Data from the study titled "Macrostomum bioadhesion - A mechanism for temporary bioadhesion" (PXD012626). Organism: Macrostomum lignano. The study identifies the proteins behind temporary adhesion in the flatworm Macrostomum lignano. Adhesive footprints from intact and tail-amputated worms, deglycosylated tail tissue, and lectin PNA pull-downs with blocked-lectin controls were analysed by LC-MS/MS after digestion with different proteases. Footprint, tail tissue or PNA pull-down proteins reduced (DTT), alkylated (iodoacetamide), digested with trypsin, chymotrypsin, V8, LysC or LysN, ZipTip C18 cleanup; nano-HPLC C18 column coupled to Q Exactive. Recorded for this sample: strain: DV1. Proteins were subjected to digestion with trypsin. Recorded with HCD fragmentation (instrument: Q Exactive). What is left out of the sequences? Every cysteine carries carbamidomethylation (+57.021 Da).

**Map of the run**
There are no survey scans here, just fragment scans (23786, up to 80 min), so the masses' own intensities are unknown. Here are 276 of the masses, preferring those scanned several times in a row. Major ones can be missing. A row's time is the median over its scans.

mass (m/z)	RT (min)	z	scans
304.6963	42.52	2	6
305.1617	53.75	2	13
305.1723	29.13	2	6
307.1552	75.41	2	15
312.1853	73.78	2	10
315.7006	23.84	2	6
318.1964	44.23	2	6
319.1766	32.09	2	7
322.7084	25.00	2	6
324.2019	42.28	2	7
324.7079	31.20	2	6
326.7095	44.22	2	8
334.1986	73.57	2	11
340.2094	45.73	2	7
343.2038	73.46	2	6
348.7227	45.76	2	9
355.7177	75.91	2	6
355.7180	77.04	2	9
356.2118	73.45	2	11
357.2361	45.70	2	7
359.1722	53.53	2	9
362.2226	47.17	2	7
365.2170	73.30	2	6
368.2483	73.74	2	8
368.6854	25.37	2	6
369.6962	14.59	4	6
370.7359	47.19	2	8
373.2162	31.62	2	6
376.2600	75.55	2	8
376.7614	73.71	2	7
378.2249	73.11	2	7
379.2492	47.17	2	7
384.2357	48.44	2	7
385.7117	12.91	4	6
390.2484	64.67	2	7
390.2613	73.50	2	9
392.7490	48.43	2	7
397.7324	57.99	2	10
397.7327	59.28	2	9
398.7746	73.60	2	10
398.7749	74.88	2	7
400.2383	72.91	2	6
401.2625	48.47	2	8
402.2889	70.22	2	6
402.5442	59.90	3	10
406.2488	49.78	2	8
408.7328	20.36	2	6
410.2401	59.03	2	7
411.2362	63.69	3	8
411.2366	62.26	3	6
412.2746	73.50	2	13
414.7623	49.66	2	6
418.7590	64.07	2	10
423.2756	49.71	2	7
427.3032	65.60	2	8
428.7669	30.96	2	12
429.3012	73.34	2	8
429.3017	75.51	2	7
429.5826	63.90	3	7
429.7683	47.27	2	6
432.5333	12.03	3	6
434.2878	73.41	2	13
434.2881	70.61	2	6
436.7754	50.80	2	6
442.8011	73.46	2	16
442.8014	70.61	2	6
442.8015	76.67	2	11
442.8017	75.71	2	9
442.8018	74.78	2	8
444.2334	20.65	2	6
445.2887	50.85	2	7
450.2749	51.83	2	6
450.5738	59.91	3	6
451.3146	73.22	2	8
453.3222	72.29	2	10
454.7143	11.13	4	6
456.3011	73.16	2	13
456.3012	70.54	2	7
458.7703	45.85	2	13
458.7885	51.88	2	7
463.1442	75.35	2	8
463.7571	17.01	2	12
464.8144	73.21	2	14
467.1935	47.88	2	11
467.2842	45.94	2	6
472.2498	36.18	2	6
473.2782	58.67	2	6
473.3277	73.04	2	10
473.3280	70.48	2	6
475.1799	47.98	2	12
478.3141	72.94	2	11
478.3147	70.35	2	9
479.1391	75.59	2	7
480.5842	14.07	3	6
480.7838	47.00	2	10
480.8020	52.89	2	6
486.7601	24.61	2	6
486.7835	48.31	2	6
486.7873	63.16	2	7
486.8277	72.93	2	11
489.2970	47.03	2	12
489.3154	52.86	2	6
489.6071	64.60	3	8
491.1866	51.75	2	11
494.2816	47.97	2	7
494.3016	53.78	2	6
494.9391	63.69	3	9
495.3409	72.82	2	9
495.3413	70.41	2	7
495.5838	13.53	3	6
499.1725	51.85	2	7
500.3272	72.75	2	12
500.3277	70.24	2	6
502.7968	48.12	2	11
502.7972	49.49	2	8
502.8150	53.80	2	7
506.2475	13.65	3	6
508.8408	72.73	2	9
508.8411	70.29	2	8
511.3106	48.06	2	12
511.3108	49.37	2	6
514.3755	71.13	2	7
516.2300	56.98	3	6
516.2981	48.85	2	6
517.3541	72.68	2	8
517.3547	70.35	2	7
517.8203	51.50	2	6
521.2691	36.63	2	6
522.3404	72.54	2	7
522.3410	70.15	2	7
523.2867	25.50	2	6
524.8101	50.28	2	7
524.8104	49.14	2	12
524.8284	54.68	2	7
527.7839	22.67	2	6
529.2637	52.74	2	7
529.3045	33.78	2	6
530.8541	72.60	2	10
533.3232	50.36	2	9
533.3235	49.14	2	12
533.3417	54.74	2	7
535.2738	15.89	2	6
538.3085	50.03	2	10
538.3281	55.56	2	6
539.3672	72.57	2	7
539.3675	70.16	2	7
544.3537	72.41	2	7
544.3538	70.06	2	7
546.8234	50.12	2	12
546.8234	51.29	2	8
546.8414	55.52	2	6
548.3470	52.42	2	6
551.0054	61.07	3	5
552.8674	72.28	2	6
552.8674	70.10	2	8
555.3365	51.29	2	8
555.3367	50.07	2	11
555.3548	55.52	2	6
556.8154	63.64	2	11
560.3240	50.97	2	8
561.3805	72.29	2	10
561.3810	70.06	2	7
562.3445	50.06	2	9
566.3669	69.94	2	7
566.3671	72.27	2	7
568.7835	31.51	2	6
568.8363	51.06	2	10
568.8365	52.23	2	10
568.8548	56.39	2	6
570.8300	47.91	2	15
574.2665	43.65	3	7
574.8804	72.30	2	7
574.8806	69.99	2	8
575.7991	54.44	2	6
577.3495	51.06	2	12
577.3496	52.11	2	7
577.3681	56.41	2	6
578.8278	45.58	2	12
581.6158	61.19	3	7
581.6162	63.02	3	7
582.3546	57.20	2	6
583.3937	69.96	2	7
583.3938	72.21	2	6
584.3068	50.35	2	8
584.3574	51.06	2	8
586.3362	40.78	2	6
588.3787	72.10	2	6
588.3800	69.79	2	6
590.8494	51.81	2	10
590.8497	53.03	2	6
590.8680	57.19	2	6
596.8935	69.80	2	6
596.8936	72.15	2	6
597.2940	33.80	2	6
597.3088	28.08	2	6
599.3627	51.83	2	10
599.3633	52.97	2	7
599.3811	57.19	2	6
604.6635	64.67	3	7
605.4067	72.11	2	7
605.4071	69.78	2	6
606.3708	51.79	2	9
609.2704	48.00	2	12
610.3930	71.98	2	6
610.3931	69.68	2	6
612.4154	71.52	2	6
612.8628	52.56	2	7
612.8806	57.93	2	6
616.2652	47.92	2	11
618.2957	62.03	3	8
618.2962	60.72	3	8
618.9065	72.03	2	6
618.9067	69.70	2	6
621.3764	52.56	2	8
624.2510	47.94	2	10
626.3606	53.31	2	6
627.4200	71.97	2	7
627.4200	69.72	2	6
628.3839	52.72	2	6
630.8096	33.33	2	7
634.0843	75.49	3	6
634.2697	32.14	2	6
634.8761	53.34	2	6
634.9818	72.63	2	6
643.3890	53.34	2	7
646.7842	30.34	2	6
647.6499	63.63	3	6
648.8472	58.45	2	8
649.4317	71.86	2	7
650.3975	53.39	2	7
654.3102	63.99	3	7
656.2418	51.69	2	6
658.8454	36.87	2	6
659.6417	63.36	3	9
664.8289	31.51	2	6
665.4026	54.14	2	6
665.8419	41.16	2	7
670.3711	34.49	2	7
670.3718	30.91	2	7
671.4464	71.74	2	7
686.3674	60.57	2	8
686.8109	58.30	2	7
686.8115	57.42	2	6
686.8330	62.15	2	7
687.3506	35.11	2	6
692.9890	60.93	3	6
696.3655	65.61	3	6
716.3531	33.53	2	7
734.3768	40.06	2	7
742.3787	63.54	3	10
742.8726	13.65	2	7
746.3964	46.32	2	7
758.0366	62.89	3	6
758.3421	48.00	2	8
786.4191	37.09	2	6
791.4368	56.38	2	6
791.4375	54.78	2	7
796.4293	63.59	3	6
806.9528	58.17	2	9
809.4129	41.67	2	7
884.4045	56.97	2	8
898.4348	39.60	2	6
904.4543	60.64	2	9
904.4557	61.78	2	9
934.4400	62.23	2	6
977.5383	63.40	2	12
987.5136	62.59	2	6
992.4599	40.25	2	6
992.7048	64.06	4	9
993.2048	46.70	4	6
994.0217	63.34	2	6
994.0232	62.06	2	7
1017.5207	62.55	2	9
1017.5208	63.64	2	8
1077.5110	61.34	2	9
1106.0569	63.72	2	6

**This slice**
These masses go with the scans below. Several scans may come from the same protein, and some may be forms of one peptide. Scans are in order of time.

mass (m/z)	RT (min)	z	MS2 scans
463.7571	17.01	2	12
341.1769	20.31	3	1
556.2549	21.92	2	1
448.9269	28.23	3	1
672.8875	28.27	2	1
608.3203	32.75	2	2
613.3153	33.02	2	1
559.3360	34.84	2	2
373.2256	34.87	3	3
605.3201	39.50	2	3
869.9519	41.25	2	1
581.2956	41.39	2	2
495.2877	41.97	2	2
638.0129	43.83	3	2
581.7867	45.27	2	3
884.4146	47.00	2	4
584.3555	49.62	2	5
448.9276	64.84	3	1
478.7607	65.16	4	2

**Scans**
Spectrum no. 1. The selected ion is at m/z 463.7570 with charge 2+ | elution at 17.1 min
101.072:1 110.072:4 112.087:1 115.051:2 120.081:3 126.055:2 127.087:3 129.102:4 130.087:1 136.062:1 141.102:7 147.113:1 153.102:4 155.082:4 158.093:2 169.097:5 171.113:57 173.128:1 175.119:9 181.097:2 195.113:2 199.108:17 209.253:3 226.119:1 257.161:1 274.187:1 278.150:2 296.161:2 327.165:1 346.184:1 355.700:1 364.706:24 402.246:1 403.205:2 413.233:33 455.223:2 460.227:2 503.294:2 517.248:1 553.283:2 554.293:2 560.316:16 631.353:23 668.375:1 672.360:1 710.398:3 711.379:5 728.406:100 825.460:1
Fragment assignments: Q immonium at 101.07; R-NH3 immonium at 112.09; PA-CO internal at 141.10; y1-NH3+ at 158.09; PA internal at 169.10; a2+ at 171.11; y1+ at 175.12; b2-H2O+ at 181.10; PP internal at 195.11; b2+ at 199.11; PAG internal at 226.12; y2-NH3+ at 257.16; y2+ at 274.19; b3-H2O+ at 278.15; b3+ at 296.16; PAGT internal at 327.17; y7-H2O++ at 355.70; y7++ at 364.71; y3+ at 402.25; y8++ at 413.23; PAGTQ internal at 455.22; y4+ at 503.29; PAGTQV internal at 554.29; y5+ at 560.32; y6+ at 631.35; y7-H2O+ at 710.40; y7-NH3+ at 711.38; y7+ at 728.41; y8+ at 825.46
Potential peptides: {"TPPAGTQVR": 0.99}
Source protein: Uncharacterized protein (BOX15_Mlig004483g1, A0A267ELJ2)

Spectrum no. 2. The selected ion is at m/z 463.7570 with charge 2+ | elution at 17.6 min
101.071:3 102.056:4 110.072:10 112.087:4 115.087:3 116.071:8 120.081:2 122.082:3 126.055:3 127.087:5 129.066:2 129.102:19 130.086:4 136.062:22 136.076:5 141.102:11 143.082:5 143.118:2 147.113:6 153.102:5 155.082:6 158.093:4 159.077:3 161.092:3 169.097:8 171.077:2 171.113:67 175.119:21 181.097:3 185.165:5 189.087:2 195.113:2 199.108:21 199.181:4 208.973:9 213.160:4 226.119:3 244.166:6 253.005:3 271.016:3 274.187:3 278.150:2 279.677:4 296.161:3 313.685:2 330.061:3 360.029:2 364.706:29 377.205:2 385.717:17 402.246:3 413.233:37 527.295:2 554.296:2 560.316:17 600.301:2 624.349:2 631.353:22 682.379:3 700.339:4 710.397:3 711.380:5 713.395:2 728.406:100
Same precursor as scan 1. The peaks in common include that scan's y1+, y2+, y3+, y5+, y6+, y7+, y7++ and y8++.
Fragment assignments: Q immonium at 101.07; R-NH3 immonium at 112.09; AG internal at 129.07; PA-CO internal at 141.10; y1-NH3+ at 158.09; GT internal at 159.08; PA internal at 169.10; a2+ at 171.11; y1+ at 175.12; b2-H2O+ at 181.10; PP internal at 195.11; b2+ at 199.11; PAG internal at 226.12; y2+ at 274.19; b3-H2O+ at 278.15; b3+ at 296.16; y7++ at 364.71; y3+ at 402.25; y8++ at 413.23; PAGTQV internal at 554.30; y5+ at 560.32; y6+ at 631.35; y7-H2O+ at 710.40; y7-NH3+ at 711.38; y7+ at 728.41
Potential peptides: {"TPPAGTQVR": 0.99}
Source protein: Uncharacterized protein (BOX15_Mlig004483g1, A0A267ELJ2)

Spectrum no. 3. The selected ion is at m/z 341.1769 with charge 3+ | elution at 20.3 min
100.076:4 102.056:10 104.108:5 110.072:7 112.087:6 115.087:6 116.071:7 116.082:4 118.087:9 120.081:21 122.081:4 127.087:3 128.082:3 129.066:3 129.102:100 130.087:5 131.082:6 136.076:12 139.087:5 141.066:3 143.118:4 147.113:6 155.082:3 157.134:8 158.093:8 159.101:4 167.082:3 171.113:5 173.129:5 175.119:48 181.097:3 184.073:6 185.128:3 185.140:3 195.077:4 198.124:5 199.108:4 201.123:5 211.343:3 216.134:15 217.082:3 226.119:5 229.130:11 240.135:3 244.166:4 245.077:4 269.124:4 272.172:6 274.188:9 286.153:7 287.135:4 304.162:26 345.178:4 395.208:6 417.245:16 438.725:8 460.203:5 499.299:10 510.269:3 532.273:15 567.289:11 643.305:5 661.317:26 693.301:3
Fragment assignments: no assignments
Potential peptides: no reliable match

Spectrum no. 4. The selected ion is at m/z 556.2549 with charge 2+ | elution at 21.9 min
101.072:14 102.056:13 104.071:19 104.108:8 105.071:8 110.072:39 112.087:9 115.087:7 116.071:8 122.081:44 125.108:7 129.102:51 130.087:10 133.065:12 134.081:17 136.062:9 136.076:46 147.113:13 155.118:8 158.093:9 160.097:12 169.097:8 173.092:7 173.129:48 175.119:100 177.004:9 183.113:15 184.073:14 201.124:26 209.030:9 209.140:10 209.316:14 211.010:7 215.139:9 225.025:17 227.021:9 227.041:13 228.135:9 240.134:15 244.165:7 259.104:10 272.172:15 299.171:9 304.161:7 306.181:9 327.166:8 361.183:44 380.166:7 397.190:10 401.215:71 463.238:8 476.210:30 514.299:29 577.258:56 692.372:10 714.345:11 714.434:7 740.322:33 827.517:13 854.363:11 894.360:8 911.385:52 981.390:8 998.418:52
Fragment assignments: R-NH3 immonium at 112.09; Y immonium at 136.08; y1-NH3+ at 158.09; a2+ at 173.13; y1+ at 175.12; b2-H2O+ at 183.11; b2+ at 201.12; b3-H2O+ at 240.13; SGN internal at 259.10; y3+ at 361.18; y4+ at 476.21; y5+ at 577.26; y6+ at 740.32; y7+ at 854.36; y8-NH3+ at 894.36; y8+ at 911.39; y9-NH3+ at 981.39; y9+ at 998.42
Potential peptides: {"LSGNYTDADR": 0.99}
Source protein: Uncharacterized protein (BOX15_Mlig016227g2, A0A267FLH1)

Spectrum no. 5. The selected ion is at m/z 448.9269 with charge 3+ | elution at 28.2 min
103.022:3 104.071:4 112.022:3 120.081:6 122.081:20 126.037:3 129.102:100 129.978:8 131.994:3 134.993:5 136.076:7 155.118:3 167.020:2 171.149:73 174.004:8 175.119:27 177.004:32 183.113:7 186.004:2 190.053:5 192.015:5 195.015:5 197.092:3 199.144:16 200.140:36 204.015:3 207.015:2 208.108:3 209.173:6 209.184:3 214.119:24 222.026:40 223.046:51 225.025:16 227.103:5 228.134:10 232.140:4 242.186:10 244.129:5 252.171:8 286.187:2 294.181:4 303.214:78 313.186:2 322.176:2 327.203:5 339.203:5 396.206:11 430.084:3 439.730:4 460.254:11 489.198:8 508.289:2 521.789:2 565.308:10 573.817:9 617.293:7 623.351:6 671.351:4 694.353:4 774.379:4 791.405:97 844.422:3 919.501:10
Fragment assignments: F immonium at 120.08; a2+ at 171.15; y1+ at 175.12; b2+ at 199.14; NL-CO internal at 200.14; VN internal at 214.12; PE internal at 227.10; NL internal at 228.13; LK internal at 242.19; DK internal at 244.13; y2-NH3+ at 286.19; y2+ at 303.21; b3+ at 313.19; VNL internal at 327.20; y6++ at 396.21; y7++ at 460.25; PEFD internal at 489.20; y4+ at 565.31; y9++ at 573.82; PEFDK internal at 617.29; y10++ at 623.35; y5+ at 694.35; y6-NH3+ at 774.38; y6+ at 791.41; y7+ at 919.50
Potential peptides: {"VVNLKPEFDKR": 0.99}
Source protein: Uncharacterized protein (BOX15_Mlig004483g1, A0A267ELJ2)

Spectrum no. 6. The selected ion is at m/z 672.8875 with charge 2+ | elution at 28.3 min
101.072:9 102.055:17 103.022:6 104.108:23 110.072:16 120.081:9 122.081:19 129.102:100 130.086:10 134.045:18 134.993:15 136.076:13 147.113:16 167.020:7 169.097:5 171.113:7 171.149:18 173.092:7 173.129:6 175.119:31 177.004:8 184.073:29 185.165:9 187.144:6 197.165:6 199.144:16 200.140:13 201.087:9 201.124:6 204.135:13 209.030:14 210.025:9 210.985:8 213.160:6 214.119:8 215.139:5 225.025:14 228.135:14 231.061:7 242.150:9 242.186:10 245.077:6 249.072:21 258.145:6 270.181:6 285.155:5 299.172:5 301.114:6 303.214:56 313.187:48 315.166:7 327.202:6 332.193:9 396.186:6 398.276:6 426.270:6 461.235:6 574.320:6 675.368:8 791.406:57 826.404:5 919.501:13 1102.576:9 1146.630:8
Same neutral mass as scan 5, at another charge and at about the same time. Shared peaks include scan 5's b2+, b3+, y1+, y2+, y6+ and y7+.
Fragment assignments: E immonium at 102.06; F immonium at 120.08; a2+ at 171.15; y1+ at 175.12; b2+ at 199.14; y2+ at 303.21; b3+ at 313.19; VNL internal at 327.20; a4+ at 398.28; b4+ at 426.27; y6+ at 791.41; y7+ at 919.50; y9+ at 1146.63
Potential peptides: {"VVNLKPEFDKR": 0.99}
Source protein: Uncharacterized protein (BOX15_Mlig004483g1, A0A267ELJ2)

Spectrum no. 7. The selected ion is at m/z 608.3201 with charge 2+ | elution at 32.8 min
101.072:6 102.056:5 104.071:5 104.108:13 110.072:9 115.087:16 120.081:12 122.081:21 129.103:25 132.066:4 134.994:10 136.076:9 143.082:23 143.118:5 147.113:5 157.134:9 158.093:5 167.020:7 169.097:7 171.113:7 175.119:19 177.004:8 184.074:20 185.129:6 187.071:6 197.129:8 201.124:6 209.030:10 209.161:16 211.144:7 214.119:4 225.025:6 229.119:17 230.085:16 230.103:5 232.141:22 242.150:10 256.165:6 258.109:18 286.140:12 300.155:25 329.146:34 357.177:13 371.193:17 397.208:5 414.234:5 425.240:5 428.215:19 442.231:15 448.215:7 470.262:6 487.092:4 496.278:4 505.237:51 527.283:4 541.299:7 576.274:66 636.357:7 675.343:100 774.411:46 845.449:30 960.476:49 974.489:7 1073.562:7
Fragment assignments: E immonium at 102.06; a2+ at 115.09; b2+ at 143.08; AV-CO internal at 143.12; AI-CO internal at 157.13; y1-NH3+ at 158.09; AV internal at 171.11; y1+ at 175.12; AI internal at 185.13; DA internal at 187.07; ID-CO internal at 201.12; ID internal at 229.12; y2+ at 232.14; b3+ at 256.17; DAV internal at 286.14; AID internal at 300.16; b4+ at 371.19; a5+ at 414.23; b5+ at 442.23; y4+ at 448.22; y5+ at 505.24; b6+ at 541.30; y6+ at 576.27; y7+ at 675.34; y8+ at 774.41; y9+ at 845.45; y10+ at 960.48; y11+ at 1073.56
Potential peptides: {"AAIDAVVAGSEGR": 0.99}
Source protein: 3-hydroxyisobutyrate dehydrogenase (BOX15_Mlig008395g5, A0A267DCH9)

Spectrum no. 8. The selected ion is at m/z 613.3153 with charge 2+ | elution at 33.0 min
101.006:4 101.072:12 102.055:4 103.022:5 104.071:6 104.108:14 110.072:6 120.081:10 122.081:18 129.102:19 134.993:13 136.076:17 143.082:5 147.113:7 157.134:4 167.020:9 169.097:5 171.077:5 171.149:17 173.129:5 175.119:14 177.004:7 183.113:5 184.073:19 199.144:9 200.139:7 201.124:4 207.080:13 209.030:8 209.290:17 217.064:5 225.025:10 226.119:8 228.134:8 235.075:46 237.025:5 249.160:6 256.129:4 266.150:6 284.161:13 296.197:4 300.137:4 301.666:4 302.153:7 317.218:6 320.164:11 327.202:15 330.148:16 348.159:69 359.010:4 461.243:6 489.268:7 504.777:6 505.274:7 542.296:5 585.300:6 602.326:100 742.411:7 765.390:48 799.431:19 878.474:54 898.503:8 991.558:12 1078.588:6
Fragment assignments: Y immonium at 136.08; PA internal at 169.10; b2-CH4SO+ at 171.08; SI-CO internal at 173.13; y1+ at 175.12; SI-H2O internal at 183.11; SI internal at 201.12; a2+ at 207.08; b2-H2O+ at 217.06; b2+ at 235.08; b3-CH4SO+ at 284.16; y6++ at 301.67; a3+ at 320.16; b3-H2O+ at 330.15; b3+ at 348.16; b4+ at 461.24; y5+ at 505.27; y6-NH3+ at 585.30; y6+ at 602.33; y7+ at 765.39; y8+ at 878.47; y9+ at 991.56; y10+ at 1078.59
Potential peptides: {"M[+15.9949]SILYPATTGR": 0.99}
Source protein: Uncharacterized protein (BOX15_Mlig004483g1, A0A267ELJ2)

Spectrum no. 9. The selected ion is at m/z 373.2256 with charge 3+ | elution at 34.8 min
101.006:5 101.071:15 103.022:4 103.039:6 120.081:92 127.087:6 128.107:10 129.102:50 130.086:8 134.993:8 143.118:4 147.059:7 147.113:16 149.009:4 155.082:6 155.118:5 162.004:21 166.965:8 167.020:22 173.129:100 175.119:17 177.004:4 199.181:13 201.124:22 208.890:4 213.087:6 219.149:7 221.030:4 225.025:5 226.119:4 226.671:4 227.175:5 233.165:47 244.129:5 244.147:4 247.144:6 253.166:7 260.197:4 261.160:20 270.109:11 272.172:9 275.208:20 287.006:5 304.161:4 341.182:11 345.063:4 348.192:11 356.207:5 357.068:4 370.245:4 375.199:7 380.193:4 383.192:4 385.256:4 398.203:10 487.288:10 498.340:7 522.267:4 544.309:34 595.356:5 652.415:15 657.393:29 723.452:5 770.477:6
Fragment assignments: F immonium at 120.08; GP-CO internal at 127.09; y1-H2O+ at 129.10; y1-NH3+ at 130.09; y1+ at 147.11; GP internal at 155.08; a2+ at 173.13; LI-CO internal at 199.18; b2+ at 201.12; PD internal at 213.09; VF-CO internal at 219.15; LI internal at 227.18; FL-CO internal at 233.17; DK internal at 244.13; y4++ at 244.15; VF internal at 247.14; FL internal at 261.16; GPD internal at 270.11; y2+ at 275.21; PDK internal at 341.18; b3+ at 348.19; IGPD internal at 383.19; GPDK internal at 398.20; y4+ at 487.29; y5+ at 544.31; y6+ at 657.39; y7+ at 770.48
Potential peptides: {"TVFLIGPDKK": 0.99}
Source protein: Uncharacterized protein (BOX15_Mlig004483g1, A0A267ELJ2)

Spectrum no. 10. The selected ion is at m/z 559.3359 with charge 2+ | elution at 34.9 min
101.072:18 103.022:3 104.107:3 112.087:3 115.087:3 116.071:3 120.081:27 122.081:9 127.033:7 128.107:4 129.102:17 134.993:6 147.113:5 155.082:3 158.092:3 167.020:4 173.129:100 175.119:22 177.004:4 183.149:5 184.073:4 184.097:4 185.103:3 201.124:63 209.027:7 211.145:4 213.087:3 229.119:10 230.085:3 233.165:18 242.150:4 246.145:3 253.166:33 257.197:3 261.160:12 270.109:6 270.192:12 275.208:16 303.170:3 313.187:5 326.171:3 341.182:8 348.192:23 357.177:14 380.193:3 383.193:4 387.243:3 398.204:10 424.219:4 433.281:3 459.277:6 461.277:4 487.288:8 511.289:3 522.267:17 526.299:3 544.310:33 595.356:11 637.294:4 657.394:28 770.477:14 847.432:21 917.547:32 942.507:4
Same neutral mass as scan 9, at another charge and at about the same time. Recurring here: that scan's b2+, b3+, y1+, y2+, y4+, y5+, y6+ and y7+.
Fragment assignments: F immonium at 120.08; y1-H2O+ at 129.10; y1+ at 147.11; GP internal at 155.08; a2+ at 173.13; b2+ at 201.12; PD internal at 213.09; FL-CO internal at 233.17; y2-H2O+ at 257.20; FL internal at 261.16; GPD internal at 270.11; y2+ at 275.21; PDK internal at 341.18; b3+ at 348.19; IGPD internal at 383.19; GPDK internal at 398.20; a4+ at 433.28; y8++ at 459.28; b4+ at 461.28; y4+ at 487.29; y5-H2O+ at 526.30; y5+ at 544.31; y6+ at 657.39; y7+ at 770.48; y8+ at 917.55
Potential peptides: {"TVFLIGPDKK": 0.99}
Source protein: Uncharacterized protein (BOX15_Mlig004483g1, A0A267ELJ2)

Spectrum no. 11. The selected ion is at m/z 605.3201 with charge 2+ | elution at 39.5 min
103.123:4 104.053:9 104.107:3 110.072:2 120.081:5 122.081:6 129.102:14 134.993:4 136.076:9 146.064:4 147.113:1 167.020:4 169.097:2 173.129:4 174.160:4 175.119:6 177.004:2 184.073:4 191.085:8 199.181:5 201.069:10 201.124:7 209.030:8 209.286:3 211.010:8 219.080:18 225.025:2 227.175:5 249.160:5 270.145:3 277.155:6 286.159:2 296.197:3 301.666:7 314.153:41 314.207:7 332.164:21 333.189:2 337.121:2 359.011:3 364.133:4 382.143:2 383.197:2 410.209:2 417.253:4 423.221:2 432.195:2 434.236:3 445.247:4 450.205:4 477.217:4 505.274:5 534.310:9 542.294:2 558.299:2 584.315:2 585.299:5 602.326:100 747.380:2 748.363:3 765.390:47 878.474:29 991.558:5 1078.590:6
Relative to scan 8, this peptide measures about 15.99 Da lighter. Shared peaks include scan 8's y1+, y5+, y6+, y6++, y7+, y8+, y9+ and y10+. Shifted by that mass: that scan's b2+ to 219.08, b3+ to 332.16, b4+ to 445.25.
Fragment assignments: M immonium at 104.05; Y immonium at 136.08; PA internal at 169.10; SI-CO internal at 173.13; y1+ at 175.12; a2+ at 191.09; IL-CO internal at 199.18; b2-H2O+ at 201.07; SI internal at 201.12; b2+ at 219.08; IL internal at 227.18; LY-CO internal at 249.16; PAT internal at 270.15; LY internal at 277.16; SIL-H2O internal at 296.20; y6++ at 301.67; b3-H2O+ at 314.15; SIL internal at 314.21; b3+ at 332.16; y3+ at 333.19; y7++ at 383.20; a4+ at 417.25; y4+ at 434.24; b4+ at 445.25; y5+ at 505.27; y6-H2O+ at 584.32; y6-NH3+ at 585.30; y6+ at 602.33; y7-H2O+ at 747.38; y7-NH3+ at 748.36; y7+ at 765.39; y8+ at 878.47; y9+ at 991.56; y10+ at 1078.59
Potential peptides: {"MSILYPATTGR": 0.99}
Source protein: Uncharacterized protein (BOX15_Mlig004483g1, A0A267ELJ2)

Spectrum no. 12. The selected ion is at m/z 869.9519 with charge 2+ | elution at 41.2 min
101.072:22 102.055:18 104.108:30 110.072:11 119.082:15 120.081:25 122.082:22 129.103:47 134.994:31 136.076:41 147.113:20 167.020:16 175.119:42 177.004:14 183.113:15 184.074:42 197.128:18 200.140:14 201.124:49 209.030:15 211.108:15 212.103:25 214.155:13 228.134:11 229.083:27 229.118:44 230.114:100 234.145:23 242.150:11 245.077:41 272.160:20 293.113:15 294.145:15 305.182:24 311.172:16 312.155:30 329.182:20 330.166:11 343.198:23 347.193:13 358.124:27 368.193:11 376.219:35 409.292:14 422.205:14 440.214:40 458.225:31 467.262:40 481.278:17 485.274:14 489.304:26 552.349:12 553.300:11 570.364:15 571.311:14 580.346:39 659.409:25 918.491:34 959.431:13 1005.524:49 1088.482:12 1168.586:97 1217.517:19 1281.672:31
Fragment assignments: Q immonium at 101.07; a1+ at 102.06; y1-H2O+ at 129.10; Y immonium at 136.08; y1+ at 147.11; a2+ at 201.12; b2-H2O+ at 211.11; TQ-H2O internal at 212.10; QI-CO internal at 214.16; b2+ at 229.12; TQ internal at 230.11; y2+ at 234.15; QI internal at 242.15; y3+ at 305.18; VTQ-H2O internal at 311.17; b3-H2O+ at 312.16; VTQ internal at 329.18; b3+ at 330.17; TQI internal at 343.20; y4+ at 376.22; b4-H2O+ at 440.21; b4+ at 458.23; y5+ at 489.30; b5-H2O+ at 553.30; b5+ at 571.31; y7+ at 659.41; y10+ at 918.49; y11+ at 1005.52; y12+ at 1168.59; y13+ at 1281.67
Potential peptides: {"EVTQIYSGSDGLLAASK": 0.99}
Source protein: 3-hydroxyisobutyrate dehydrogenase (BOX15_Mlig008395g5, A0A267DCH9)

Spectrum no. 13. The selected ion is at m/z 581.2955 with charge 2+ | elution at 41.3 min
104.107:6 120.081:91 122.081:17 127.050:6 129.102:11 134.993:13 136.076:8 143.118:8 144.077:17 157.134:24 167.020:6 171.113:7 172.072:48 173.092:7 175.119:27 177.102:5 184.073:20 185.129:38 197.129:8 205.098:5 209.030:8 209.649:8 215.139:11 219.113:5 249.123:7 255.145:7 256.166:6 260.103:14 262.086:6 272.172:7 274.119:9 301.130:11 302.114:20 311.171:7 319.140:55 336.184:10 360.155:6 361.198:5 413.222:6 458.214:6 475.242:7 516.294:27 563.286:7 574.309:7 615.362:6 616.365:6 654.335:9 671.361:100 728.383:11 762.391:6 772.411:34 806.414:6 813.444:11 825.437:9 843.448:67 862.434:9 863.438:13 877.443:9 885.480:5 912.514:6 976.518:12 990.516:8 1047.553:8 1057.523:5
Fragment assignments: F immonium at 120.08; a2+ at 144.08; b2+ at 172.07; AT internal at 173.09; y1+ at 175.12; GF-CO internal at 177.10; PV internal at 197.13; GF internal at 205.10; FA internal at 219.11; b3-H2O+ at 301.13; b3-NH3+ at 302.11; PVN internal at 311.17; b3+ at 319.14; y5++ at 336.18; y2+ at 361.20; y7-H2O++ at 413.22; y3-NH3+ at 458.21; y3+ at 475.24; y4+ at 574.31; y5-NH3+ at 654.34; y5+ at 671.36; y6+ at 772.41; y7-H2O+ at 825.44; y7+ at 843.45; y8+ at 990.52
Potential peptides: {"NGFATPVNWR": 0.99}
Source protein: Uncharacterized protein (BOX15_Mlig004483g1, A0A267ELJ2)

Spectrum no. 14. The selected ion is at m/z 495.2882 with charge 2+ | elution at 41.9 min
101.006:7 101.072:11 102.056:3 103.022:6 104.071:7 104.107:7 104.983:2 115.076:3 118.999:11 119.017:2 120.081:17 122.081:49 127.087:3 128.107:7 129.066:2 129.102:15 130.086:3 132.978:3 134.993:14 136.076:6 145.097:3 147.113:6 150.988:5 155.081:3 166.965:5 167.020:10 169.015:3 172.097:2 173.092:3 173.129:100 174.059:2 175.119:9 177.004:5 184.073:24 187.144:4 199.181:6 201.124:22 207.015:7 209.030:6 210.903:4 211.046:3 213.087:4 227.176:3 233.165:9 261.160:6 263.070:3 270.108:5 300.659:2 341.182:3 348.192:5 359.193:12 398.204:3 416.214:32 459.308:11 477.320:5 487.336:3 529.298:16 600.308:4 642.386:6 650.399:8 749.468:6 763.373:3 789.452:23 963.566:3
Compared with scan 9, this peptide measures about 128.09 Da lighter. The peaks in common include scan 9's b2+, b3+ and y1+. Moved by the same mass: scan 9's y4+ to 359.19 (y3+ here), y5+ to 416.21 (y4+ here), y6+ to 529.30 (y5+ here), y7+ to 642.39 (y6+ here).
Fragment assignments: F immonium at 120.08; GP-CO internal at 127.09; y1-H2O+ at 129.10; y1-NH3+ at 130.09; y1+ at 147.11; GP internal at 155.08; a2+ at 173.13; LI-CO internal at 199.18; b2+ at 201.12; PD internal at 213.09; LI internal at 227.18; FL-CO internal at 233.17; FL internal at 261.16; GPD internal at 270.11; y3-H2O+ at 341.18; b3+ at 348.19; y3+ at 359.19; y4-H2O+ at 398.20; y4+ at 416.21; y5+ at 529.30; y6+ at 642.39; y7+ at 789.45
Potential peptides: {"TVFLIGPDK": 0.99}
Source protein: Uncharacterized protein (BOX15_Mlig004483g1, A0A267ELJ2)
Apparently also in the isolation window: TVTAM[+15.9949]DVVYALKR [z=3] - y1+ at 175.12; y4+ at 487.34; y5+ at 650.40; y6+ at 749.47; y8+ at 963.57

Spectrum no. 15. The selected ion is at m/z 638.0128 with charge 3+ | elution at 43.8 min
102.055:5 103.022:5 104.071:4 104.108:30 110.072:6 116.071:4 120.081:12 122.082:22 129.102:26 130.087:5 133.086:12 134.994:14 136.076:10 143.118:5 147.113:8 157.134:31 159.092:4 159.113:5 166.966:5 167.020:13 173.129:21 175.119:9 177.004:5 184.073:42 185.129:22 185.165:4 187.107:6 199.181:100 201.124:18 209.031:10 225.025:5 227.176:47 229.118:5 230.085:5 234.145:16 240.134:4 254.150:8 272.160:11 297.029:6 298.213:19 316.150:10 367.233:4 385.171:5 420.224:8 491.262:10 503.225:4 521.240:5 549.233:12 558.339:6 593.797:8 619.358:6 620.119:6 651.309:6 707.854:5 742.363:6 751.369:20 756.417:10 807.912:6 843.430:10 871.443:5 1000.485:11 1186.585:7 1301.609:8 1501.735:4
Fragment assignments: E immonium at 102.06; H immonium at 110.07; y1-H2O+ at 129.10; y1-NH3+ at 130.09; y1+ at 147.11; IA-CO internal at 157.13; W immonium at 159.09; SV-CO internal at 159.11; IS-CO internal at 173.13; IA internal at 185.13; SV internal at 187.11; a2+ at 199.18; IS internal at 201.12; b2+ at 227.18; LD internal at 229.12; y2+ at 234.15; AIS-H2O internal at 254.15; AIS internal at 272.16; b3+ at 298.21; SLD internal at 316.15; y3+ at 420.22; y4+ at 491.26; y10++ at 593.80; y5+ at 619.36; y11++ at 651.31; y12++ at 707.85; y13-H2O++ at 742.36; y13++ at 751.37; y6+ at 756.42; y14++ at 807.91; y15++ at 843.43; y7+ at 871.44; y8+ at 1000.49; y10+ at 1186.59; y11+ at 1301.61; y13+ at 1501.74
Potential peptides: {"LIAISLDSVEDHKAWSK": 0.99}
Source protein: Uncharacterized protein (BOX15_Mlig004483g1, A0A267ELJ2)

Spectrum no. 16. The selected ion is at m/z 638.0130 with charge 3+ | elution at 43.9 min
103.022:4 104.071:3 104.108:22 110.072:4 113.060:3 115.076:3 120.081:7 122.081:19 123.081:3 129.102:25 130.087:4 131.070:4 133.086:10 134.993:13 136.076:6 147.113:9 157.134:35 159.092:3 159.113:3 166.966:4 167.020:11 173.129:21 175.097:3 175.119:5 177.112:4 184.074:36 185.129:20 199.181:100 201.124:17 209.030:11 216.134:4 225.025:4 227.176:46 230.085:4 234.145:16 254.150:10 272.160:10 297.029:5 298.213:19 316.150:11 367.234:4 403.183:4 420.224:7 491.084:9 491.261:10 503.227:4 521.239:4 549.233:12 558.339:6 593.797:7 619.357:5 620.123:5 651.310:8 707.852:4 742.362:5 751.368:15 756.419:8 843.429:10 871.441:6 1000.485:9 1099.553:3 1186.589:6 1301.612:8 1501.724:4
Same precursor as scan 15 and at about the same time. Recurring here: scan 15's y10+, y10++, y11+, y11++, y12++, y13+, y13++ and y15++.
Fragment assignments: H immonium at 110.07; y1-H2O+ at 129.10; y1-NH3+ at 130.09; y1+ at 147.11; IA-CO internal at 157.13; W immonium at 159.09; IS-CO internal at 173.13; IA internal at 185.13; a2+ at 199.18; IS internal at 201.12; y2-H2O+ at 216.13; b2+ at 227.18; y2+ at 234.15; AIS-H2O internal at 254.15; AIS internal at 272.16; b3+ at 298.21; SLD internal at 316.15; SLDS internal at 403.18; y3+ at 420.22; y4+ at 491.26; y10++ at 593.80; y5+ at 619.36; y11++ at 651.31; y12++ at 707.85; y13-H2O++ at 742.36; y13++ at 751.37; y6+ at 756.42; y15++ at 843.43; y7+ at 871.44; y8+ at 1000.49; y9+ at 1099.55; y10+ at 1186.59; y11+ at 1301.61; y13+ at 1501.72
Potential peptides: {"LIAISLDSVEDHKAWSK": 0.99}
Source protein: Uncharacterized protein (BOX15_Mlig004483g1, A0A267ELJ2)

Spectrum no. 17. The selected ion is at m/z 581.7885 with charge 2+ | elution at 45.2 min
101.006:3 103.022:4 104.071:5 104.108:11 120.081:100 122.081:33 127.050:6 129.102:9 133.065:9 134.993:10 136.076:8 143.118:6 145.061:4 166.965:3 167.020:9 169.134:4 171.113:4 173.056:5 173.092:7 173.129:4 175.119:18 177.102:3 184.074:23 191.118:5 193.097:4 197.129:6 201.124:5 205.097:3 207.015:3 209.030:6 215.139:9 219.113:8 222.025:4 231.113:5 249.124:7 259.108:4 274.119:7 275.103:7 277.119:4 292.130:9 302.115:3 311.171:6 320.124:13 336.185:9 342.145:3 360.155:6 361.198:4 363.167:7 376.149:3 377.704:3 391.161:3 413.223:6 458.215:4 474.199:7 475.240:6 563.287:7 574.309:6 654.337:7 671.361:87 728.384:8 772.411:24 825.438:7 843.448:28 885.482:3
Relative to scan 13, the neutral mass is about 0.99 Da heavier. The peaks in common include that scan's y1+, y2+, y3+, y4+, y5+, y5++, y6+ and y7+. Moved by the same mass: scan 13's b2+ to 173.06, b3+ to 320.12.
Fragment assignments: F immonium at 120.08; a2+ at 145.06; PV-CO internal at 169.13; b2+ at 173.06; AT internal at 173.09; y1+ at 175.12; GF-CO internal at 177.10; FA-CO internal at 191.12; PV internal at 197.13; GF internal at 205.10; FA internal at 219.11; a3+ at 292.13; b3-H2O+ at 302.12; PVN internal at 311.17; b3+ at 320.12; y5++ at 336.19; y2+ at 361.20; a4+ at 363.17; y6-H2O++ at 377.70; b4+ at 391.16; y7-H2O++ at 413.22; y3-NH3+ at 458.22; b5-H2O+ at 474.20; y3+ at 475.24; y4+ at 574.31; y5-NH3+ at 654.34; y5+ at 671.36; y6+ at 772.41; y7-H2O+ at 825.44; y7+ at 843.45
Potential peptides: {"N[+0.9840]GFATPVNWR": 0.99}
Source protein: Uncharacterized protein (BOX15_Mlig004483g1, A0A267ELJ2)

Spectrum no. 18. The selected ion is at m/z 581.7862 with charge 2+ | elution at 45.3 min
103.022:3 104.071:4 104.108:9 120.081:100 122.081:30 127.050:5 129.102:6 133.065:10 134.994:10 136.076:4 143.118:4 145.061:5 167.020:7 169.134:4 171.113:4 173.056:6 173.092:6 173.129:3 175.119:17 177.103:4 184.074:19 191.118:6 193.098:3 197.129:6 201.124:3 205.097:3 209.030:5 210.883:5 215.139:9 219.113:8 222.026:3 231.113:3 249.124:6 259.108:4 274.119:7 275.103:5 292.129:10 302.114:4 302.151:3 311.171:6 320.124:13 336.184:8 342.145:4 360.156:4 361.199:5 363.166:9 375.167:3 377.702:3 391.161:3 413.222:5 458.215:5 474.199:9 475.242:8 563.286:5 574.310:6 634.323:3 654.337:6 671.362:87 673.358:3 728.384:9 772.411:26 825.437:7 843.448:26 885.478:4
Same precursor as scan 17 and at about the same time. The peaks in common include that scan's y1+, y2+, y3+, y4+, y5+, y5++, y6+ and y7+.
Fragment assignments: F immonium at 120.08; a2+ at 145.06; PV-CO internal at 169.13; b2+ at 173.06; AT internal at 173.09; y1+ at 175.12; GF-CO internal at 177.10; FA-CO internal at 191.12; PV internal at 197.13; GF internal at 205.10; FA internal at 219.11; a3+ at 292.13; b3-H2O+ at 302.11; PVN internal at 311.17; b3+ at 320.12; y5++ at 336.18; y2+ at 361.20; a4+ at 363.17; y6-H2O++ at 377.70; b4+ at 391.16; y7-H2O++ at 413.22; y3-NH3+ at 458.22; b5-H2O+ at 474.20; y3+ at 475.24; y4+ at 574.31; y5-NH3+ at 654.34; y5+ at 671.36; y6+ at 772.41; y7-H2O+ at 825.44; y7+ at 843.45
Potential peptides: {"N[+0.9840]GFATPVNWR": 0.99}
Source protein: Uncharacterized protein (BOX15_Mlig004483g1, A0A267ELJ2)

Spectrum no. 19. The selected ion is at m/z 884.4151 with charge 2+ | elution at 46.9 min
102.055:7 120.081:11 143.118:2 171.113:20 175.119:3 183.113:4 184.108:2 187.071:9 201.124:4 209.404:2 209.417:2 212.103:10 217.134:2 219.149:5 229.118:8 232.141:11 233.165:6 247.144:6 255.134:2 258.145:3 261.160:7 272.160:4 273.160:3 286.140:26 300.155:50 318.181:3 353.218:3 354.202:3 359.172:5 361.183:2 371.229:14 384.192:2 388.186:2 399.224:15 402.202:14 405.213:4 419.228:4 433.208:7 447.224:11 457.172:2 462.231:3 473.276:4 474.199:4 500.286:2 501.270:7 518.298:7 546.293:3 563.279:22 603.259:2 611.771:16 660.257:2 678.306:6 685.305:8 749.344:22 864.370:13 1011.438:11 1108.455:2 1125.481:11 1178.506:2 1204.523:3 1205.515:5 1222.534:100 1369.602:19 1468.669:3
Fragment assignments: E immonium at 102.06; F immonium at 120.08; a2+ at 143.12; b2+ at 171.11; y1+ at 175.12; PN-CO internal at 184.11; GE internal at 187.07; EV-CO internal at 201.12; PN internal at 212.10; VF-CO internal at 219.15; EV internal at 229.12; y2+ at 232.14; VF internal at 247.14; a3+ at 272.16; GEV internal at 286.14; b3+ at 300.16; FPN internal at 359.17; y3+ at 361.18; a4+ at 371.23; b4+ at 399.22; GEVF internal at 433.21; y4+ at 462.23; PNFD internal at 474.20; a5+ at 518.30; b5+ at 546.29; y5+ at 563.28; y11-NH3++ at 603.26; y11++ at 611.77; y6+ at 678.31; y12++ at 685.31; y7+ at 749.34; y8+ at 864.37; y9+ at 1011.44; y10-NH3+ at 1108.46; y10+ at 1125.48; y11-H2O+ at 1204.52; y11-NH3+ at 1205.52; y11+ at 1222.53; y12+ at 1369.60; y13+ at 1468.67
Potential peptides: {"LGEVFPNFDADTTEGR": 0.99}
Source protein: Uncharacterized protein (BOX15_Mlig004483g1, A0A267ELJ2)

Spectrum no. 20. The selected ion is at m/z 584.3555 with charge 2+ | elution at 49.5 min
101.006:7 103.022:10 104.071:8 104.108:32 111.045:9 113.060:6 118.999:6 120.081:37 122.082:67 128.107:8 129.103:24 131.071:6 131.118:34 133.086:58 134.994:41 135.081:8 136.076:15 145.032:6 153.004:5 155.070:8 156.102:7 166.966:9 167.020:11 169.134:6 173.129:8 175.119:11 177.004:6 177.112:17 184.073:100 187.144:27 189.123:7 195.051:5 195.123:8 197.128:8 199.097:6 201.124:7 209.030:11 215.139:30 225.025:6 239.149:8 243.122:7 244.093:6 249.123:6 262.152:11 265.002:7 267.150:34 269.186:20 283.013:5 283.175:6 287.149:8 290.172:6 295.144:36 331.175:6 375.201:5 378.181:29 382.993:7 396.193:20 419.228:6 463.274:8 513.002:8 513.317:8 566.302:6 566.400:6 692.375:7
Fragment assignments: no assignments
Potential peptides: unknown

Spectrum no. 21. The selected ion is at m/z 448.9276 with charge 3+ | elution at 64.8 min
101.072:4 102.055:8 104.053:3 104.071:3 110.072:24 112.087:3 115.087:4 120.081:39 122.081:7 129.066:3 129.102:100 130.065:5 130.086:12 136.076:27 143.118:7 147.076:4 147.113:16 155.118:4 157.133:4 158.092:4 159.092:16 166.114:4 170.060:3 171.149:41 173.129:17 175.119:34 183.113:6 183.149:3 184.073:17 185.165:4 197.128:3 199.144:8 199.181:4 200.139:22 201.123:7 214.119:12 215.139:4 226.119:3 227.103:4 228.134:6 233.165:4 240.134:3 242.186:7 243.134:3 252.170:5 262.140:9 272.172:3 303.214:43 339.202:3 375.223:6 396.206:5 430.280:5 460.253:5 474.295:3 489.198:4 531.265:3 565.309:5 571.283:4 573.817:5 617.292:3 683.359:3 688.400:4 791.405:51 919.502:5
The same neutral mass as scan 6, at another charge, but 37 min later. Shared peaks include scan 6's b2+, y1+, y2+, y6+ and y7+.
Fragment assignments: E immonium at 102.06; R-NH3 immonium at 112.09; F immonium at 120.08; y1-NH3+ at 158.09; a2+ at 171.15; y1+ at 175.12; b2+ at 199.14; y2+ at 303.21; y6++ at 396.21; y7++ at 460.25; PEFD internal at 489.20; y4+ at 565.31; y9++ at 573.82; PEFDK internal at 617.29; y6+ at 791.41; y7+ at 919.50
Potential peptides: {"VVNLKPEFDKR": 0.99}
Source protein: Uncharacterized protein (BOX15_Mlig004483g1, A0A267ELJ2)

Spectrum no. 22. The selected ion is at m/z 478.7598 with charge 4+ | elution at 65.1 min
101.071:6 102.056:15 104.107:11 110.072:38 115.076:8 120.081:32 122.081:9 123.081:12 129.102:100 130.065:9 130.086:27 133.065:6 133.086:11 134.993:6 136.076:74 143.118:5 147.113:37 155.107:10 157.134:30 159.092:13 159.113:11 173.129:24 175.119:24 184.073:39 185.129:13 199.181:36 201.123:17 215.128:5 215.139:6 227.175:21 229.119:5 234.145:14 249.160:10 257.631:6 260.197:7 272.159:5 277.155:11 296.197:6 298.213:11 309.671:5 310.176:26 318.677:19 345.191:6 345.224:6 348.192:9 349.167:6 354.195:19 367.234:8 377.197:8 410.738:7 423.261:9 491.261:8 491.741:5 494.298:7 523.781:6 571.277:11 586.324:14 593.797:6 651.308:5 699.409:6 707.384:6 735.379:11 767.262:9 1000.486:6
Same neutral mass as scan 15, at another charge, but 21 min later. Shared peaks include that scan's b2+, b3+, y1+, y2+, y4+, y8+, y10++ and y11++.
Fragment assignments: E immonium at 102.06; H immonium at 110.07; y1-H2O+ at 129.10; y1-NH3+ at 130.09; y1+ at 147.11; W immonium at 159.09; a2+ at 199.18; b2+ at 227.18; y2+ at 234.15; AIS internal at 272.16; b3+ at 298.21; y4+ at 491.26; y8-H2O++ at 491.74; y10++ at 593.80; y11++ at 651.31; y8+ at 1000.49
Potential peptides: {"LIAISLDSVEDHKAWSK": 0.99}
Source protein: Uncharacterized protein (BOX15_Mlig004483g1, A0A267ELJ2)
Apparently also in the isolation window: RKESYAIYIYK [z=3] - y2+ at 310.18; y3+ at 423.26; y4+ at 586.32; y5+ at 699.41; b6+ at 735.38

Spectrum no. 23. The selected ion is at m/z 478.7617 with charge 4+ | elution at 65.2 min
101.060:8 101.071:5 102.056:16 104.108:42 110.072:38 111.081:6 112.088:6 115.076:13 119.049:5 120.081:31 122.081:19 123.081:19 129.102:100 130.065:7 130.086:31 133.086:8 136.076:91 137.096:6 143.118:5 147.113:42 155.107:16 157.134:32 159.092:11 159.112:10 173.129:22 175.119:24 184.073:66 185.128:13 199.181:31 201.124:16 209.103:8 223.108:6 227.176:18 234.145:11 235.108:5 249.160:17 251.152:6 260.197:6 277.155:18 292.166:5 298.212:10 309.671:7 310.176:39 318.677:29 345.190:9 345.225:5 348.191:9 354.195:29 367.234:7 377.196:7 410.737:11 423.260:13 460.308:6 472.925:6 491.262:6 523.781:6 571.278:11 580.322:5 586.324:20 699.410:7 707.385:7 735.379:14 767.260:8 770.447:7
The same neutral mass as scan 16, at another charge, but 21 min later. The peaks in common include scan 16's b2+, b3+, y1+, y2+ and y4+.
Fragment assignments: E immonium at 102.06; H immonium at 110.07; y1-H2O+ at 129.10; y1-NH3+ at 130.09; y1+ at 147.11; W immonium at 159.09; a2+ at 199.18; b2+ at 227.18; y2+ at 234.15; b3+ at 298.21; y4+ at 491.26
Potential peptides: {"LIAISLDSVEDHKAWSK": 0.90}
Source protein: Uncharacterized protein (BOX15_Mlig004483g1, A0A267ELJ2)
Apparently also in the isolation window: RKESYAIYIYK [z=3] - y2+ at 310.18; y3+ at 423.26; y4+ at 586.32; y5+ at 699.41; b6+ at 735.38; y6+ at 770.45

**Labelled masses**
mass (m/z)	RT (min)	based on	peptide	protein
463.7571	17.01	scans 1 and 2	TPPAGTQVR	Uncharacterized protein (A0A267ELJ2)
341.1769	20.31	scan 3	unlabelled	-
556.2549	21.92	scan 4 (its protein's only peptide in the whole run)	LSGNYTDADR	Uncharacterized protein (A0A267FLH1) (rests on one peptide)
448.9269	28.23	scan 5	VVNLKPEFDKR	Uncharacterized protein (A0A267ELJ2)
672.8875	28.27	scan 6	VVNLKPEFDKR	Uncharacterized protein (A0A267ELJ2)
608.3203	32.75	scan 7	AAIDAVVAGSEGR	3-hydroxyisobutyrate dehydrogenase (A0A267DCH9)
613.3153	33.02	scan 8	M[+15.9949]SILYPATTGR	Uncharacterized protein (A0A267ELJ2)
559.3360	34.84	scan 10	TVFLIGPDKK	Uncharacterized protein (A0A267ELJ2)
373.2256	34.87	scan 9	TVFLIGPDKK	Uncharacterized protein (A0A267ELJ2)
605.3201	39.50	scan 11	MSILYPATTGR	Uncharacterized protein (A0A267ELJ2)
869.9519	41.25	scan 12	EVTQIYSGSDGLLAASK	3-hydroxyisobutyrate dehydrogenase (A0A267DCH9)
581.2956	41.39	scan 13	NGFATPVNWR	Uncharacterized protein (A0A267ELJ2)
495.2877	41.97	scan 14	TVFLIGPDK	Uncharacterized protein (A0A267ELJ2)
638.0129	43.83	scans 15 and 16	LIAISLDSVEDHKAWSK	Uncharacterized protein (A0A267ELJ2)
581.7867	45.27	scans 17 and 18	N[+0.9840]GFATPVNWR	Uncharacterized protein (A0A267ELJ2)
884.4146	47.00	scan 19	LGEVFPNFDADTTEGR	Uncharacterized protein (A0A267ELJ2)
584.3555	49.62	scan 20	probably a PEG-type polymer or detergent, one of a series with steps of C2H4O	-
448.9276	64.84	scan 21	VVNLKPEFDKR	Uncharacterized protein (A0A267ELJ2)
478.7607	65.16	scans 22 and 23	LIAISLDSVEDHKAWSK	Uncharacterized protein (A0A267ELJ2)

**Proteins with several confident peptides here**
- Scans 1, 2, 5, 6, 8, 9, 10, 11, 13, 14, 15, 16, 17, 18, 19, 21, 22 and 23: 8 peptides of Uncharacterized protein (BOX15_Mlig004483g1, A0A267ELJ2). These scans cover residues 4-19, 51-61, 65-81, 131-140, 143-153, 171-180 and 193-201 of its 218 residues.
- Scans 7 and 12: 2 peptides of 3-hydroxyisobutyrate dehydrogenase (BOX15_Mlig008395g5, A0A267DCH9). These scans cover residues 63-75 and 101-117 of its 333 residues.